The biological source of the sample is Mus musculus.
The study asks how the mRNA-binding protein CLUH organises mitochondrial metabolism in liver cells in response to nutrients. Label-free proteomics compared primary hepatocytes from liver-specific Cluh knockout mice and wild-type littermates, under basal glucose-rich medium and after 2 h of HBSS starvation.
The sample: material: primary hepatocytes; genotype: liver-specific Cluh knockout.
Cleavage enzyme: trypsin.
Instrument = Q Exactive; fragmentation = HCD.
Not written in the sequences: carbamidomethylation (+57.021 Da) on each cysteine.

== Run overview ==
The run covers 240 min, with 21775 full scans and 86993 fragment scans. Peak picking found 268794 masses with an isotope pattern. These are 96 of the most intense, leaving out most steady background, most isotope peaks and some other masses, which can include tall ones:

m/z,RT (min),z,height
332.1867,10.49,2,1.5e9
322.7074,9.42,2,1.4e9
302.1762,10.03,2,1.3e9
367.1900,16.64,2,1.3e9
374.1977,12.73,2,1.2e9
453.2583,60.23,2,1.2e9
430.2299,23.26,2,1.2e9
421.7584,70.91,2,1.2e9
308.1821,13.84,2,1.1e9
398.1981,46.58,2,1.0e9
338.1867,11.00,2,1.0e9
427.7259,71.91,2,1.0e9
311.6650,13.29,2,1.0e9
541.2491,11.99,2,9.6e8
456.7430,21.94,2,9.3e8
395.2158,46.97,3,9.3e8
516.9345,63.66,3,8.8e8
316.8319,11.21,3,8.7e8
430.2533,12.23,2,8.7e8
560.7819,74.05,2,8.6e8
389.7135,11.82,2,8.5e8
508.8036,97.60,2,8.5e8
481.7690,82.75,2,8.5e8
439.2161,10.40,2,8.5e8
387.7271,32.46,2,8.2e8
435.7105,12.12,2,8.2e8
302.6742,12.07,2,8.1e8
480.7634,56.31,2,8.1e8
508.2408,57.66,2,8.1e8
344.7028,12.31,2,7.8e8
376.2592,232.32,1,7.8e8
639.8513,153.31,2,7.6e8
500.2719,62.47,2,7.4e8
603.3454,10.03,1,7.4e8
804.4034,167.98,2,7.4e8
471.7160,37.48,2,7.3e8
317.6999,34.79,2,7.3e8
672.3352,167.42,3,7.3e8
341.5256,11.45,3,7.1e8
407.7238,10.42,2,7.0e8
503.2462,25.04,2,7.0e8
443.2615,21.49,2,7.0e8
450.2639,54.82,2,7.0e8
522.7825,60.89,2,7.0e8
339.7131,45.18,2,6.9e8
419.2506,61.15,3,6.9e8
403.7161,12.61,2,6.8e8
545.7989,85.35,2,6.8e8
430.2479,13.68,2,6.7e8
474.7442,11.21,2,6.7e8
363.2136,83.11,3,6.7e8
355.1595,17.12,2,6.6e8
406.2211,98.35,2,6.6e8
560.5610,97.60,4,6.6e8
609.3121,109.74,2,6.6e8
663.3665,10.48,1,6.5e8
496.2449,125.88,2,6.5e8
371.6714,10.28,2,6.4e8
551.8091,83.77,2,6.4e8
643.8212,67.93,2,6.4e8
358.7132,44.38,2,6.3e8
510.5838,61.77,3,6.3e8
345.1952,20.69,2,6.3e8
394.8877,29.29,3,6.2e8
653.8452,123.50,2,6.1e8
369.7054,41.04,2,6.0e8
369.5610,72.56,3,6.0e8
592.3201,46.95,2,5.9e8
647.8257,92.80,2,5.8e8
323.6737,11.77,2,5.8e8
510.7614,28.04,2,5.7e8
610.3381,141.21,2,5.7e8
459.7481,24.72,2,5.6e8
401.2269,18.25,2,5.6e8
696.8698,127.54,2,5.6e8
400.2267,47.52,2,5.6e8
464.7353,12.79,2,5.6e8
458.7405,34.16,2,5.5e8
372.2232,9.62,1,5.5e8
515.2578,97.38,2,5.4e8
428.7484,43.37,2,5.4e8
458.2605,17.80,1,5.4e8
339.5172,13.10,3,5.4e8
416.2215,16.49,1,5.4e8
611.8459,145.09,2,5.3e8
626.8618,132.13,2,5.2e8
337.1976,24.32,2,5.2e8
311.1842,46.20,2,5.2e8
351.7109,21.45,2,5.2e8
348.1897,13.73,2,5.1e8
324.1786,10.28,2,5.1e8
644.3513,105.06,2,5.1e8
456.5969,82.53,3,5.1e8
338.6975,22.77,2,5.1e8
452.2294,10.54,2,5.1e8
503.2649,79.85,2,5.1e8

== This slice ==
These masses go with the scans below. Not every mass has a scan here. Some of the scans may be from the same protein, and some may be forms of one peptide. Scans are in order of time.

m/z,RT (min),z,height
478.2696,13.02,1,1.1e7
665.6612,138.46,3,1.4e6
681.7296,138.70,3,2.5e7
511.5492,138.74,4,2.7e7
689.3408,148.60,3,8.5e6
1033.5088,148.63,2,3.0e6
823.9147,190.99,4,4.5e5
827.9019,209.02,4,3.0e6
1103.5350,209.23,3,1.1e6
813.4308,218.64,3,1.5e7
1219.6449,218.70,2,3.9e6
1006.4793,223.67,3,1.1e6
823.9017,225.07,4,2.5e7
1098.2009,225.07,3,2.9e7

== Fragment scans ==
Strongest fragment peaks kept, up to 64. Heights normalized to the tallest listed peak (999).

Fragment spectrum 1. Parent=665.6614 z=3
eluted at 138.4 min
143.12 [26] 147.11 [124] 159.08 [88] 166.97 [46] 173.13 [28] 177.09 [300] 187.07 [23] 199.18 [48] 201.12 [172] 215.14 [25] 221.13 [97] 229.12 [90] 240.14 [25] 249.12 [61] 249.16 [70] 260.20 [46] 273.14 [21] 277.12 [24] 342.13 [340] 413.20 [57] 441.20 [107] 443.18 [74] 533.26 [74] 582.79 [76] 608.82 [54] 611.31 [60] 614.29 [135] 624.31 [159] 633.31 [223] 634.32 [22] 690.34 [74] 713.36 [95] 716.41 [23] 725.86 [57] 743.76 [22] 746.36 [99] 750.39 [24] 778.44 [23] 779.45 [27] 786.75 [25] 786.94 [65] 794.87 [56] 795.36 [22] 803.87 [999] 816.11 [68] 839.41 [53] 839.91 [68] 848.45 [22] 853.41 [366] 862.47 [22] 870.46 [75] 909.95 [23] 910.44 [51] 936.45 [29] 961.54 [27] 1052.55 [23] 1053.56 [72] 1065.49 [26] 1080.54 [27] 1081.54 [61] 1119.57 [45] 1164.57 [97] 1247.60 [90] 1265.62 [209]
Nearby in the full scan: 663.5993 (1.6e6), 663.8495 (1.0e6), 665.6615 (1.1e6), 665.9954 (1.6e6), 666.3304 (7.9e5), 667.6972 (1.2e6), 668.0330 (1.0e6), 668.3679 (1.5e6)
Identified fragments:
  159.08 y2-H2O
  177.09 y2
  187.07 int GE
  201.12 a2
  229.12 b2
  342.13 int PED
  441.20 int PEDV
  443.18 int TPED
  533.26 b9 2+
  582.79 b10 2+
  624.31 b11-H2O 2+
  633.31 y6
  746.36 b13 2+
  750.39 b6
  794.87 b14-H2O 2+
  795.36 b14-NH3 2+
  803.87 b14 2+
  853.41 b15 2+
  909.95 b16 2+
  936.45 b8
  1065.49 b9
  1164.57 b10
  1247.60 b11-H2O
  1265.62 b11
Rank 1: DLIDRHGEEVTPEDVLSA
Estimated probability: 99%
Source protein: Pyruvate carboxylase, mitochondrial (Pc, Q05920)

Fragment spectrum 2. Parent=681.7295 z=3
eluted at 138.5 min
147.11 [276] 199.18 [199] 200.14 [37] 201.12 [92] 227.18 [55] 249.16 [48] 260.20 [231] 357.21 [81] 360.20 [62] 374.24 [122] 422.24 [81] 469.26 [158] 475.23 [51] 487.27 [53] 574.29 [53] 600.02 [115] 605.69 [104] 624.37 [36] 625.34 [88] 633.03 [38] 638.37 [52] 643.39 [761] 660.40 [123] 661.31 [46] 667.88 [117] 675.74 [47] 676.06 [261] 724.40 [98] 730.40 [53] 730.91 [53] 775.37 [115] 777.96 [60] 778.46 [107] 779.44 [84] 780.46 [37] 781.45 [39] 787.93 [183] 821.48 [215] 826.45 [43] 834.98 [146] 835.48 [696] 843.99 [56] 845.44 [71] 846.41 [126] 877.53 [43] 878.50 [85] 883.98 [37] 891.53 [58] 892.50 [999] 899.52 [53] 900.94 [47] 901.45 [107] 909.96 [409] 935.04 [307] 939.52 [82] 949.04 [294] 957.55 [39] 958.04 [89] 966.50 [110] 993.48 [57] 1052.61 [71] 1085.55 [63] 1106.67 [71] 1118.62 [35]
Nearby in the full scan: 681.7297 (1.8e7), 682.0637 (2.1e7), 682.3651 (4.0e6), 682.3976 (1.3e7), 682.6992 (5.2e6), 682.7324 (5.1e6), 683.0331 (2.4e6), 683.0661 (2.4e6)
Identified fragments:
  147.11 y1
  201.12 a2
  260.20 y2
  357.21 y3-NH3
  374.24 y3
  422.24 int PPLN
  469.26 b8 2+
  605.69 y17 3+
  625.34 b12 2+
  643.39 y18 3+
  660.40 y13 2+
  676.06 precursor-NH3 3+
  724.40 b6
  730.40 b14 2+
  730.91 b14 2+ isotope
  781.45 y15 2+
  835.48 b16 2+
  883.98 b17-NH3 2+
  892.50 b17 2+
  899.52 y17-NH3 2+
  949.04 b18 2+
  1106.67 y11
Rank 1: DLPRIEGRPGASLPPLNLK
Estimated probability: 90%
Source protein: Pyruvate carboxylase, mitochondrial (Pc, Q05920)
Probable second peptide in the scan: IIEDLRAQIFANSVDNAR, charge 3, m/z 682.37; its peaks: b2 227.18, y3 360.20, y4 475.23, y5 574.29, y7 775.37, y8 846.41, b8 939.52, y9 993.48, b9 1052.61

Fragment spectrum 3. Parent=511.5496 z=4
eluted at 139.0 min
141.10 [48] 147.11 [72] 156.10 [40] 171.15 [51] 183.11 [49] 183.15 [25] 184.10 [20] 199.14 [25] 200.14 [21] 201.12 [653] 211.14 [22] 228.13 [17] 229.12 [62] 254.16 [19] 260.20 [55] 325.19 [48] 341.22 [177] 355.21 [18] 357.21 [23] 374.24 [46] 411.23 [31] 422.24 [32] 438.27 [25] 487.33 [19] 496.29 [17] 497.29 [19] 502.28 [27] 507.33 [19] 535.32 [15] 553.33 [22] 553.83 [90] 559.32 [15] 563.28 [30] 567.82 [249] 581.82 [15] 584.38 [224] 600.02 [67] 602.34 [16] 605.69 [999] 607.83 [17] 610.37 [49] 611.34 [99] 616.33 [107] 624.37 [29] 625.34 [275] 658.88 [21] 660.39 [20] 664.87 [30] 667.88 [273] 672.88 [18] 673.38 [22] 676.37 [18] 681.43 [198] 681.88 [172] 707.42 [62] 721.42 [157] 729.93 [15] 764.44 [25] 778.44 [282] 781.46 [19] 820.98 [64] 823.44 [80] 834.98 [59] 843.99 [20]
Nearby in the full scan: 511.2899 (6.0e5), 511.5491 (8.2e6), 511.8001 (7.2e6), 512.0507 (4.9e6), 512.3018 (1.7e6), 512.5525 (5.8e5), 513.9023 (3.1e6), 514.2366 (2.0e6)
Same neutral mass as scan 2, at another charge and at about the same time. The peaks in common include scan 2's b12 2+, y1, y2, y3, y13 2+, y15 2+ and y17 3+.
Identified fragments:
  147.11 y1
  183.15 int LP-CO
  200.14 int LN-CO
  201.12 a2
  211.14 int LP
  228.13 int LN
  229.12 b2
  254.16 int PR
  260.20 y2
  325.19 int PLN
  341.22 y6 2+
  357.21 y3-NH3
  374.24 y3
  422.24 int PPLN
  438.27 int PLNL
  487.33 y4
  496.29 int PRIE
  535.32 int PPLNL
  581.82 b11 2+
  584.38 y5
  605.69 y17 3+
  616.33 b12-H2O 2+
  625.34 b12 2+
  660.39 y13 2+
  672.88 b13-H2O 2+
  673.38 b13-H2O 2+ isotope
  681.43 y6
  681.88 b13 2+
  781.46 y15 2+
Rank 1: DLPRIEGRPGASLPPLNLK
Estimated probability: 99%
Source protein: Pyruvate carboxylase, mitochondrial (Pc, Q05920)

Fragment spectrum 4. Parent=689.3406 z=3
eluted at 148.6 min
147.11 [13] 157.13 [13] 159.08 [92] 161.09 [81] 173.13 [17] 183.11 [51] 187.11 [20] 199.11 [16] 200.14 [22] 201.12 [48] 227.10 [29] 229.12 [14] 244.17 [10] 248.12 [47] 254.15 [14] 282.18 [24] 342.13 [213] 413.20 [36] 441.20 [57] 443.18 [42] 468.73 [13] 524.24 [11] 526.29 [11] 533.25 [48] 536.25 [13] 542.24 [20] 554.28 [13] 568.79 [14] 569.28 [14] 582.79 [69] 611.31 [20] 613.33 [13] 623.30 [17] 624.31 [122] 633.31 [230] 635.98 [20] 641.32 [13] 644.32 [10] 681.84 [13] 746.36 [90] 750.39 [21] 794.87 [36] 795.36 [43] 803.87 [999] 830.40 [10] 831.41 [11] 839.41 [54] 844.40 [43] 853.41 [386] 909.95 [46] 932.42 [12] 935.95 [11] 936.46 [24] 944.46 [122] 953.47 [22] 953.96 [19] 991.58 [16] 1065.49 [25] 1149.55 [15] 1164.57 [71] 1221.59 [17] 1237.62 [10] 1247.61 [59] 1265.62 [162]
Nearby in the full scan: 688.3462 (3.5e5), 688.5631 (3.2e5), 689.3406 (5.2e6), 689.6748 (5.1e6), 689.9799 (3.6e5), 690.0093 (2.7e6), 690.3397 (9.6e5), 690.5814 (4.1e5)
Against scan 1, this peptide measures about 71.04 Da heavier. The peaks in common include scan 1's b9 2+, b10, b10 2+, b11, b13 2+, b14 2+, b15 2+ and b16 2+. Shifted by that mass: that scan's y2 to 248.12 (y3 here).
Identified fragments:
  159.08 int SA
  161.09 y2
  199.11 int TP
  201.12 a2
  227.10 int PE
  229.12 b2
  248.12 y3
  342.13 int PED
  441.20 int PEDV
  443.18 int TPED
  468.73 b8 2+
  533.25 b9 2+
  554.28 int PEDVL
  582.79 b10 2+
  613.33 b5
  624.31 b11-H2O 2+
  633.31 b11 2+
  641.32 int PEDVLS
  681.84 b12 2+
  746.36 b13 2+
  750.39 b6
  794.87 b14-H2O 2+
  795.36 b14-NH3 2+
  803.87 b14 2+
  844.40 b15-H2O 2+
  853.41 b15 2+
  909.95 b16 2+
  936.46 b8
  944.46 b17-H2O 2+
  953.47 b17 2+
  1065.49 b9
  1164.57 b10
  1237.62 a11
  1247.61 b11-H2O
  1265.62 b11
Rank 1: DLIDRHGEEVTPEDVLSAA
Estimated probability: 99%
Source protein: Pyruvate carboxylase, mitochondrial (Pc, Q05920)

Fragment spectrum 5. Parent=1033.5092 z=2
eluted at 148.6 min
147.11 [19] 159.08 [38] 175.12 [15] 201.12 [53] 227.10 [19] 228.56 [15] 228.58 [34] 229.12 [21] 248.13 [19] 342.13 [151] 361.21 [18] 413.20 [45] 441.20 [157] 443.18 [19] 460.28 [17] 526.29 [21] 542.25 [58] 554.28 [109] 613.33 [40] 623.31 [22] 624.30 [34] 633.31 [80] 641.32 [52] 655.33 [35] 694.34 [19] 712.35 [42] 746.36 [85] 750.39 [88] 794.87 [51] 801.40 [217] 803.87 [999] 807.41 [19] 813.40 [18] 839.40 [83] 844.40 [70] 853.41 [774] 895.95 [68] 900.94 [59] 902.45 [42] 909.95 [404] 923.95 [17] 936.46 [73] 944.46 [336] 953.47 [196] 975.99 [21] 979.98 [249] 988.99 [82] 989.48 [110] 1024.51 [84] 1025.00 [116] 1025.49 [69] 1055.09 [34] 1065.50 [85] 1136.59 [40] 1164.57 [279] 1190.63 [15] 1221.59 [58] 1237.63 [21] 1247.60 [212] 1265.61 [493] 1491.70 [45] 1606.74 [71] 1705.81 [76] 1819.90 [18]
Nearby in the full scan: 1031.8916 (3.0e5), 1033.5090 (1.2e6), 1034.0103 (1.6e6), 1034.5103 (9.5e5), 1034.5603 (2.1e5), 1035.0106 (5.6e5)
The same neutral mass as scan 4, at another charge and at about the same time. The peaks in common include scan 4's b11, b11 2+, b13 2+, b14 2+, b15 2+, b16 2+, b17 2+ and y3.
Identified fragments:
  159.08 int SA
  201.12 a2
  227.10 int PE
  229.12 b2
  248.13 y3
  342.13 int PED
  361.21 y4
  441.20 int PEDV
  443.18 int TPED
  460.28 y5
  554.28 int PEDVL
  613.33 b5
  624.30 b11-H2O 2+
  633.31 b11 2+
  641.32 int PEDVLS
  746.36 b13 2+
  750.39 b6
  794.87 b14-H2O 2+
  801.40 y8
  803.87 b14 2+
  807.41 b7
  844.40 b15-H2O 2+
  853.41 b15 2+
  900.94 b16-H2O 2+
  902.45 y9
  909.95 b16 2+
  936.46 b8
  944.46 b17-H2O 2+
  953.47 b17 2+
  975.99 y18 2+
  979.98 b18-H2O 2+
  988.99 b18 2+
  1024.51 precursor-H2O 2+
  1025.00 precursor-NH3 2+
  1065.50 b9
  1164.57 b10
  1237.63 a11
  1247.60 b11-H2O
  1265.61 b11
  1491.70 b13
  1606.74 b14
  1705.81 b15
Rank 1: DLIDRHGEEVTPEDVLSAA
Estimated probability: 99%
Source protein: Pyruvate carboxylase, mitochondrial (Pc, Q05920)

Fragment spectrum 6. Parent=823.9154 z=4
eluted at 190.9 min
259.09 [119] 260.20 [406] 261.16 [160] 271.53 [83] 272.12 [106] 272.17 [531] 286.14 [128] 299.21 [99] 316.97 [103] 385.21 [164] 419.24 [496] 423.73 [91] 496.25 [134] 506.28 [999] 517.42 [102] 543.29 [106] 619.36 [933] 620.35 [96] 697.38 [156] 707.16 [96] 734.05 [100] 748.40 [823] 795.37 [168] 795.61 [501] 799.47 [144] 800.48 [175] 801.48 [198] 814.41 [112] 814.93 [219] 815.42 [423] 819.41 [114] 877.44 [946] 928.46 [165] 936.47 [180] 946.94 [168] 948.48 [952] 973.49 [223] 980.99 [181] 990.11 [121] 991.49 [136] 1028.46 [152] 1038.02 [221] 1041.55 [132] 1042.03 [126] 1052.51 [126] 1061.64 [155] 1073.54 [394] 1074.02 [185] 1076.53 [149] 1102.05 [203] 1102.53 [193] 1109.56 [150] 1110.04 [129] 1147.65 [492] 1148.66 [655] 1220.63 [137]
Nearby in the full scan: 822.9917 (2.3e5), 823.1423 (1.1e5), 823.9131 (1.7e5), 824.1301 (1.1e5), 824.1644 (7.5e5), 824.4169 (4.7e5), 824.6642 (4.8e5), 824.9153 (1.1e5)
Identified fragments:
  259.09 int EE
  272.12 int VGD
  272.17 y2
  286.14 int GDL
  385.21 b4
  419.24 y3
  506.28 y4
  619.36 y5
  697.38 b7
  748.40 y6
  819.41 precursor-H2O 4+
  877.44 y7
  948.48 y8
  973.49 b18 2+
  980.99 y18 2+
  991.49 b9
  1038.02 y19 2+
  1073.54 b20 2+
  1076.53 y9
  1102.05 y20 2+
Rank 1: IVGDLAQFM(+15.99)VQNGLSRAEAEAQAEELSFPR
Estimated probability: 99%
Source protein: Pyruvate carboxylase, mitochondrial (Pc, Q05920)

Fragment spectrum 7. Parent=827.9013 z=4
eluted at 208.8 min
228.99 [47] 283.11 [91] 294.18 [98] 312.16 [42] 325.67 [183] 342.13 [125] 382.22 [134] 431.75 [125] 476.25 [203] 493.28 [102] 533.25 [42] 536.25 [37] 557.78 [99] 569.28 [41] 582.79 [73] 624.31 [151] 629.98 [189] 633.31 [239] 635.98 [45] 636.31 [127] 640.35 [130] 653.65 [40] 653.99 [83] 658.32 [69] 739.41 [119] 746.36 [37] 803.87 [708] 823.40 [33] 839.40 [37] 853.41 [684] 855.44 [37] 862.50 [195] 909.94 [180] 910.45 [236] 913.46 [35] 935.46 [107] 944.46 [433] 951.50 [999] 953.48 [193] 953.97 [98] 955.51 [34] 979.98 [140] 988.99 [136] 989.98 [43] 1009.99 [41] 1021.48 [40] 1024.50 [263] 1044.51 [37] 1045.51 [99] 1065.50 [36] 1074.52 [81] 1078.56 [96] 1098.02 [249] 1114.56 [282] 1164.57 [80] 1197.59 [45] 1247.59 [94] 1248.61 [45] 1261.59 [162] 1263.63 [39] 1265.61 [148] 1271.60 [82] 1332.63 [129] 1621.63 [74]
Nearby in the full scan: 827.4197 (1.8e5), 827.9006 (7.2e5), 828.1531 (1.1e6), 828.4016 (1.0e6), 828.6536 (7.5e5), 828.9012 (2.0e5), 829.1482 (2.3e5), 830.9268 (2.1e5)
Against scan 5, this peptide measures about 1242.57 Da heavier. Shared peaks include that scan's b10, b11, b11 2+, b13 2+, b14 2+, b15 2+, b16 2+ and b18 2+.
Identified fragments:
  294.18 y2
  312.16 int PDV
  342.13 int PED
  476.25 y8 2+
  493.28 y4
  533.25 b9 2+
  536.25 b14 3+
  557.78 y9 2+
  569.28 b15 3+
  582.79 b10 2+
  624.31 b11-H2O 2+
  633.31 b11 2+
  635.98 b17 3+
  640.35 y5
  658.32 int PDVFAQ
  739.41 y6
  746.36 b13 2+
  803.87 b14 2+
  823.40 precursor-H2O 4+
  853.41 b15 2+
  909.94 b16 2+
  944.46 b17-H2O 2+
  951.50 y8
  979.98 b18-H2O 2+
  988.99 b18 2+
  1024.50 b19 2+
  1065.50 b9
  1098.02 b20 2+
  1114.56 y9
  1164.57 b10
  1197.59 y10-CH4SO
  1247.59 b11-H2O
  1261.59 y10
  1265.61 b11
  1271.60 y23-NH3 2+
  1332.63 y11
Rank 1: DLIDRHGEEVTPEDVLSAAM(+15.99)YPDVFAQFK
Estimated probability: 99%
Source protein: Pyruvate carboxylase, mitochondrial (Pc, Q05920)

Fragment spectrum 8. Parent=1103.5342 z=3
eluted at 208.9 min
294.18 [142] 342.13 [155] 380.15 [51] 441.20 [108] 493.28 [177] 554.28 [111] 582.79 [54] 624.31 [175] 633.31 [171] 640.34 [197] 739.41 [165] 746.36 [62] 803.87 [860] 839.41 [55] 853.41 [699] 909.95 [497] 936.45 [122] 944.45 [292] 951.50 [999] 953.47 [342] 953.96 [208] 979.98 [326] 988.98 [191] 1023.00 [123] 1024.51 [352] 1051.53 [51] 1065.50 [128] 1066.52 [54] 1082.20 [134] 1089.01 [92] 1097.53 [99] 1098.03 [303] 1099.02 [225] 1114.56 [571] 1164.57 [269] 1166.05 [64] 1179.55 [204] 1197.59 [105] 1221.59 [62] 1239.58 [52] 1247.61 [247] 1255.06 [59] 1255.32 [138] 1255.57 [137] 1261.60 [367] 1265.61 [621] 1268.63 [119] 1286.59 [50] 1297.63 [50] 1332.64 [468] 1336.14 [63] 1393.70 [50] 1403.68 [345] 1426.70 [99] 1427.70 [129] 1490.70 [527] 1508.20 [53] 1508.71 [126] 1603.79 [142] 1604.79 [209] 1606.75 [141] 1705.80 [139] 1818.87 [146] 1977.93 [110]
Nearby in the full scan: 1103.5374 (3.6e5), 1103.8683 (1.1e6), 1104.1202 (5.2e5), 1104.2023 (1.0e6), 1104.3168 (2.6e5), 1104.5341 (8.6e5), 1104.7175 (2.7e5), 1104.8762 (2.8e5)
The same neutral mass as scan 7, in a different charge state and at about the same time. The peaks in common include that scan's y2, y4, y5, y6, y8, y9, y10 and y11.
Identified fragments:
  294.18 y2
  342.13 int PED
  441.20 int PEDV
  493.28 y4
  554.28 int PEDVL
  582.79 b10 2+
  624.31 b11-H2O 2+
  633.31 b11 2+
  640.34 y5
  739.41 y6
  746.36 b13 2+
  803.87 b14 2+
  853.41 b15 2+
  909.95 b16 2+
  936.45 b8
  944.45 b17-H2O 2+
  951.50 y8
  953.47 b17 2+
  979.98 b18-H2O 2+
  988.98 b18 2+
  1024.51 b19 2+
  1065.50 b9
  1082.20 precursor-CH4SO 3+
  1089.01 b20-H2O 2+
  1097.53 precursor-H2O 3+
  1098.03 b20 2+
  1114.56 y9
  1164.57 b10
  1179.55 b21 2+
  1197.59 y10-CH4SO
  1247.61 b11-H2O
  1261.60 y10
  1265.61 b11
  1268.63 y11-CH4SO
  1332.64 y11
  1403.68 y12
  1426.70 y25 2+
  1490.70 y13
  1508.20 b27 2+
  1508.71 b27 2+ isotope
  1603.79 y14
  1604.79 y14 isotope
  1606.75 b14
  1705.80 b15
  1818.87 b16
Rank 1: DLIDRHGEEVTPEDVLSAAM(+15.99)YPDVFAQFK
Estimated probability: 99%
Source protein: Pyruvate carboxylase, mitochondrial (Pc, Q05920)

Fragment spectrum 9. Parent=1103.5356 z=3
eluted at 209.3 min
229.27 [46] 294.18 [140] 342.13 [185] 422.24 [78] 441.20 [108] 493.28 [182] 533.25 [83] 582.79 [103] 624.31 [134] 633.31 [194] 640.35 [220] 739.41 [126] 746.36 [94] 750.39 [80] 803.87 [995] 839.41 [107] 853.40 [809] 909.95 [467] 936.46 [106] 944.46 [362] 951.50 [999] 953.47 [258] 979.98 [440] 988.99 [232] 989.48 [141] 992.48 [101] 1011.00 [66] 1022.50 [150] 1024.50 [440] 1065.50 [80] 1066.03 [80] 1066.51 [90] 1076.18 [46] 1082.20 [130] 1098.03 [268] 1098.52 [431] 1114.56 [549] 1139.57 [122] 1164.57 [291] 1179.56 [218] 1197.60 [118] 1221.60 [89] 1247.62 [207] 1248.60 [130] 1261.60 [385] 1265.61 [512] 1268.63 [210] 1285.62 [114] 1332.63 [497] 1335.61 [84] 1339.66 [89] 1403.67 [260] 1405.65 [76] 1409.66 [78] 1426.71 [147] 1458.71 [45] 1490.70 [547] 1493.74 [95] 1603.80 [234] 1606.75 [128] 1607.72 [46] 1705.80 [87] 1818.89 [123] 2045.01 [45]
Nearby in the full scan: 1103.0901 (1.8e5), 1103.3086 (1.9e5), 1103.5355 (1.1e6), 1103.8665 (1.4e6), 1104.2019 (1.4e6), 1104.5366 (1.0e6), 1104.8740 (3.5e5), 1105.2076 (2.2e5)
Same precursor as scan 8 and at about the same time. The peaks in common include scan 8's y6, y8, y9, y10, y11, y12, y13 and y14.
Identified fragments:
  294.18 y2
  342.13 int PED
  422.24 y3
  441.20 int PEDV
  493.28 y4
  533.25 b9 2+
  582.79 b10 2+
  624.31 b11-H2O 2+
  633.31 b11 2+
  640.35 y5
  739.41 y6
  746.36 b13 2+
  750.39 b6
  803.87 b14 2+
  853.40 b15 2+
  909.95 b16 2+
  936.46 b8
  944.46 b17-H2O 2+
  951.50 y8
  953.47 b17 2+
  979.98 b18-H2O 2+
  988.99 b18 2+
  1022.50 y18 2+
  1024.50 b19 2+
  1065.50 b9
  1066.51 b9 isotope
  1082.20 precursor-CH4SO 3+
  1098.03 b20 2+
  1114.56 y9
  1164.57 b10
  1179.56 b21 2+
  1197.60 y10-CH4SO
  1247.62 b11-H2O
  1248.60 b11-NH3
  1261.60 y10
  1265.61 b11
  1268.63 y11-CH4SO
  1332.63 y11
  1403.67 y12
  1426.71 y13-CH4SO
  1490.70 y13
  1603.80 y14
  1606.75 b14
  1705.80 b15
  1818.89 b16
Rank 1: DLIDRHGEEVTPEDVLSAAM(+15.99)YPDVFAQFK
Estimated probability: 99%
Source protein: Pyruvate carboxylase, mitochondrial (Pc, Q05920)

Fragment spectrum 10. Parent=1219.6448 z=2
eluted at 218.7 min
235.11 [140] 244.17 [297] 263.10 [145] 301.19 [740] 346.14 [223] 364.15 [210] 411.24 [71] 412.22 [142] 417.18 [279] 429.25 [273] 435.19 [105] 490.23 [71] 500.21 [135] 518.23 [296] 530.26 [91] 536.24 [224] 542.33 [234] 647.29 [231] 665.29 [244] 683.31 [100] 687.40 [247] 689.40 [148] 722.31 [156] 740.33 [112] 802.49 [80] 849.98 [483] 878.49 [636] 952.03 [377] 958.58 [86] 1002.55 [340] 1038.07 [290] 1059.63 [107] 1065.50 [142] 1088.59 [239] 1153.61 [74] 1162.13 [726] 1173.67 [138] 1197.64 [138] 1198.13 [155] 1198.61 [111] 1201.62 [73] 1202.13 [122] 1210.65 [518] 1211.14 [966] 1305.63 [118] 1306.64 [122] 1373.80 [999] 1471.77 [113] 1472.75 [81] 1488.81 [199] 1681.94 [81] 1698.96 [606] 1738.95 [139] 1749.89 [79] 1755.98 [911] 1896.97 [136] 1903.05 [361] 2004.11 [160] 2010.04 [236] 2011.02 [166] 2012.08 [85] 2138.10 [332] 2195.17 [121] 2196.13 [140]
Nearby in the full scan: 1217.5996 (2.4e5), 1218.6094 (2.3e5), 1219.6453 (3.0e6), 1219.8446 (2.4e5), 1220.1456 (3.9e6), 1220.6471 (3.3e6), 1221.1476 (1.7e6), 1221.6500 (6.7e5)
Identified fragments:
  235.11 a2
  244.17 y2
  263.10 b2
  301.19 y3
  346.14 b3-H2O
  364.15 b3
  411.24 y4-H2O
  412.22 y4-NH3
  417.18 b4-H2O
  429.25 y4
  435.19 b4
  518.23 b5-H2O
  536.24 b5
  542.33 y5
  665.29 b6-H2O
  683.31 b6
  687.40 y12 2+
  689.40 y6
  722.31 b7-H2O
  740.33 b7
  802.49 y7
  849.98 y15 2+
  878.49 y16 2+
  952.03 y17 2+
  958.58 y8
  1002.55 y18 2+
  1038.07 y19 2+
  1059.63 y9
  1065.50 b10
  1088.59 y20 2+
  1153.61 y21-NH3 2+
  1162.13 y21 2+
  1173.67 y10
  1210.65 precursor-H2O 2+
  1211.14 precursor-NH3 2+
  1373.80 y12
  1488.81 y13
  1681.94 y15-NH3
  1698.96 y15
  1738.95 y16-NH3
  1749.89 b16
  1755.98 y16
  1896.97 b17
  1903.05 y17
  2004.11 y18
  2010.04 b18
  2138.10 b19
Rank 1: DFTATFGPLDSLNTRLFLQGPK
Estimated probability: 99%
Source protein: Pyruvate carboxylase, mitochondrial (Pc, Q05920)

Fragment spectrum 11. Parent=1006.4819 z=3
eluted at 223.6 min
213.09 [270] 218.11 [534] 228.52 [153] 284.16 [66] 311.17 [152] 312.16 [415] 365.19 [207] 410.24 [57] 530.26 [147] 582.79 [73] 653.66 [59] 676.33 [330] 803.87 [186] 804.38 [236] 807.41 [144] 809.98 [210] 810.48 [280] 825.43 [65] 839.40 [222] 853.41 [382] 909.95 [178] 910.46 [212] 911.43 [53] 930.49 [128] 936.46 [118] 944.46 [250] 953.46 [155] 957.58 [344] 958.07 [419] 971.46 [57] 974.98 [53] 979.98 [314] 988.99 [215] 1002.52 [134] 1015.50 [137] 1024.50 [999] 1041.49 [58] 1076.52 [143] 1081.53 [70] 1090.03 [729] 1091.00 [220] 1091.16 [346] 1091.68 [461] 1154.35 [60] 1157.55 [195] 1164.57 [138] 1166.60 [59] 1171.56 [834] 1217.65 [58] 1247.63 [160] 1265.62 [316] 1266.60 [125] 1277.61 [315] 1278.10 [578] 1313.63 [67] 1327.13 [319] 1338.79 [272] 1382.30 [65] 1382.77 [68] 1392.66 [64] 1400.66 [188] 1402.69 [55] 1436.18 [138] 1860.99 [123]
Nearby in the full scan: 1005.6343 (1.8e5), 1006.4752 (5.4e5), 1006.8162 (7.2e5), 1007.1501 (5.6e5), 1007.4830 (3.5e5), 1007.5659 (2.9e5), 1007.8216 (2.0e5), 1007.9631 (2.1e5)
Compared with scan 5, this peptide measures about 951.42 Da heavier. The peaks in common include scan 5's b8, b10, b11, b14 2+, b15 2+, b16 2+, b17 2+ and b18 2+.
Identified fragments:
  213.09 int PD
  218.11 y2
  312.16 int PDV
  365.19 y3
  530.26 int PDVFA
  582.79 b10 2+
  676.33 y6
  803.87 b14 2+
  804.38 b14 2+ isotope
  807.41 b7
  839.40 y7
  853.41 b15 2+
  909.95 b16 2+
  936.46 b8
  944.46 b17-H2O 2+
  953.46 b17 2+
  979.98 b18-H2O 2+
  988.99 b18 2+
  1015.50 b19-H2O 2+
  1024.50 b19 2+
  1090.03 b20 2+
  1164.57 b10
  1171.56 b21 2+
  1265.62 b11
  1277.61 b23 2+
  1327.13 b24 2+
  1400.66 b25 2+
  1436.18 b26 2+
Rank 1: DLIDRHGEEVTPEDVLSAAMYPDVFAQ
Estimated probability: 99%
Source protein: Pyruvate carboxylase, mitochondrial (Pc, Q05920)

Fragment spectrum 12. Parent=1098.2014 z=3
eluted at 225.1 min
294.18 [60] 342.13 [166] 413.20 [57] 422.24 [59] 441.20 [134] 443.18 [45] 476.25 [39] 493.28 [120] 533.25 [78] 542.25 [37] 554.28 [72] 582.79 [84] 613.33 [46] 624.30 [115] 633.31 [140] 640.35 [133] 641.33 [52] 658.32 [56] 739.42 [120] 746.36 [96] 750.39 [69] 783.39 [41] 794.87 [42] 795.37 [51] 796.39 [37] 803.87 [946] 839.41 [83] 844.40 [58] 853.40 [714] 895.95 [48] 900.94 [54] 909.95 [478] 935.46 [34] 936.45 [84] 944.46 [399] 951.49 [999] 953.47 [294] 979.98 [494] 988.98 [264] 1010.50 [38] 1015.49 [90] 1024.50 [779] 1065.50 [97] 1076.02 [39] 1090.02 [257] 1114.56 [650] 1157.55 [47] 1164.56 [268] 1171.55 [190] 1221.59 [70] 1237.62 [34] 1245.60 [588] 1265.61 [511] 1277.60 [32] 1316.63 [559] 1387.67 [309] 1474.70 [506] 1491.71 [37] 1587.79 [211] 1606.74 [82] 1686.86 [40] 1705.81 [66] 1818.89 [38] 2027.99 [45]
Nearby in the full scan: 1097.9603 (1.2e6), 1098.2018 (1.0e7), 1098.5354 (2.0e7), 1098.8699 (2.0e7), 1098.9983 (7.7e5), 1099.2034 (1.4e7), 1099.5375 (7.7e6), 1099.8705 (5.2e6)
Compared with scan 7, the neutral mass is about 15.99 Da lighter. The peaks in common include that scan's b19 2+, y2, y4, y5, y6, y8, y8 2+ and y9. Shifted by that mass, divided by the ion's charge: scan 7's b20 2+ to 1090.02, y10 to 1245.60, y11 to 1316.63.
Identified fragments:
  294.18 y2
  342.13 int PED
  422.24 y3
  441.20 int PEDV
  443.18 int TPED
  476.25 y8 2+
  493.28 y4
  533.25 b9 2+
  554.28 int PEDVL
  582.79 b10 2+
  613.33 b5
  624.30 b11-H2O 2+
  633.31 b11 2+
  640.35 y5
  658.32 int PDVFAQ
  739.42 y6
  746.36 b13 2+
  750.39 b6
  794.87 b14-H2O 2+
  795.37 b14-H2O 2+ isotope
  803.87 b14 2+
  844.40 b15-H2O 2+
  853.40 b15 2+
  900.94 b16-H2O 2+
  909.95 b16 2+
  936.45 b8
  944.46 b17-H2O 2+
  951.49 y8
  953.47 b17 2+
  979.98 b18-H2O 2+
  988.98 b18 2+
  1015.49 b19-H2O 2+
  1024.50 b19 2+
  1065.50 b9
  1090.02 b20 2+
  1114.56 y9
  1164.56 b10
  1171.55 b21 2+
  1237.62 a11
  1245.60 y10
  1265.61 b11
  1277.60 b23 2+
  1316.63 y11
  1387.67 y12
  1474.70 y13
  1491.71 b13
  1587.79 y14
  1606.74 b14
  1686.86 y15
  1705.81 b15
  1818.89 b16
  2027.99 y18
Rank 1: DLIDRHGEEVTPEDVLSAAMYPDVFAQFK
Estimated probability: 99%
Source protein: Pyruvate carboxylase, mitochondrial (Pc, Q05920)

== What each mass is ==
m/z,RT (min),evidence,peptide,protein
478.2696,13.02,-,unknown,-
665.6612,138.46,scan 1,DLIDRHGEEVTPEDVLSA,Pc
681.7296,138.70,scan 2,DLPRIEGRPGASLPPLNLK,Pc
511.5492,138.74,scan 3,DLPRIEGRPGASLPPLNLK,Pc
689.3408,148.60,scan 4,DLIDRHGEEVTPEDVLSAA,Pc
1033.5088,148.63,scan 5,DLIDRHGEEVTPEDVLSAA,Pc
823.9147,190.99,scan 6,IVGDLAQFM(+15.99)VQNGLSRAEAEAQAEELSFPR,Pc
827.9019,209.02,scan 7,DLIDRHGEEVTPEDVLSAAM(+15.99)YPDVFAQFK,Pc
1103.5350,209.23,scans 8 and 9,DLIDRHGEEVTPEDVLSAAM(+15.99)YPDVFAQFK,Pc
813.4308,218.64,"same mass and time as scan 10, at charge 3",DFTATFGPLDSLNTRLFLQGPK,Pc
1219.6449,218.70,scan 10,DFTATFGPLDSLNTRLFLQGPK,Pc
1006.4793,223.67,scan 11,DLIDRHGEEVTPEDVLSAAMYPDVFAQ,Pc
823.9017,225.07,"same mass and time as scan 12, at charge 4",DLIDRHGEEVTPEDVLSAAMYPDVFAQFK,Pc
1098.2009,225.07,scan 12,DLIDRHGEEVTPEDVLSAAMYPDVFAQFK,Pc

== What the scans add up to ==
- Scans 1, 2, 3, 4, 5, 6, 7, 8, 9, 10, 11 and 12: 7 peptides of Pyruvate carboxylase, mitochondrial (Pc, Q05920). These scans cover residues 913-942, 970-988 and 993-1043 of its 1178 residues.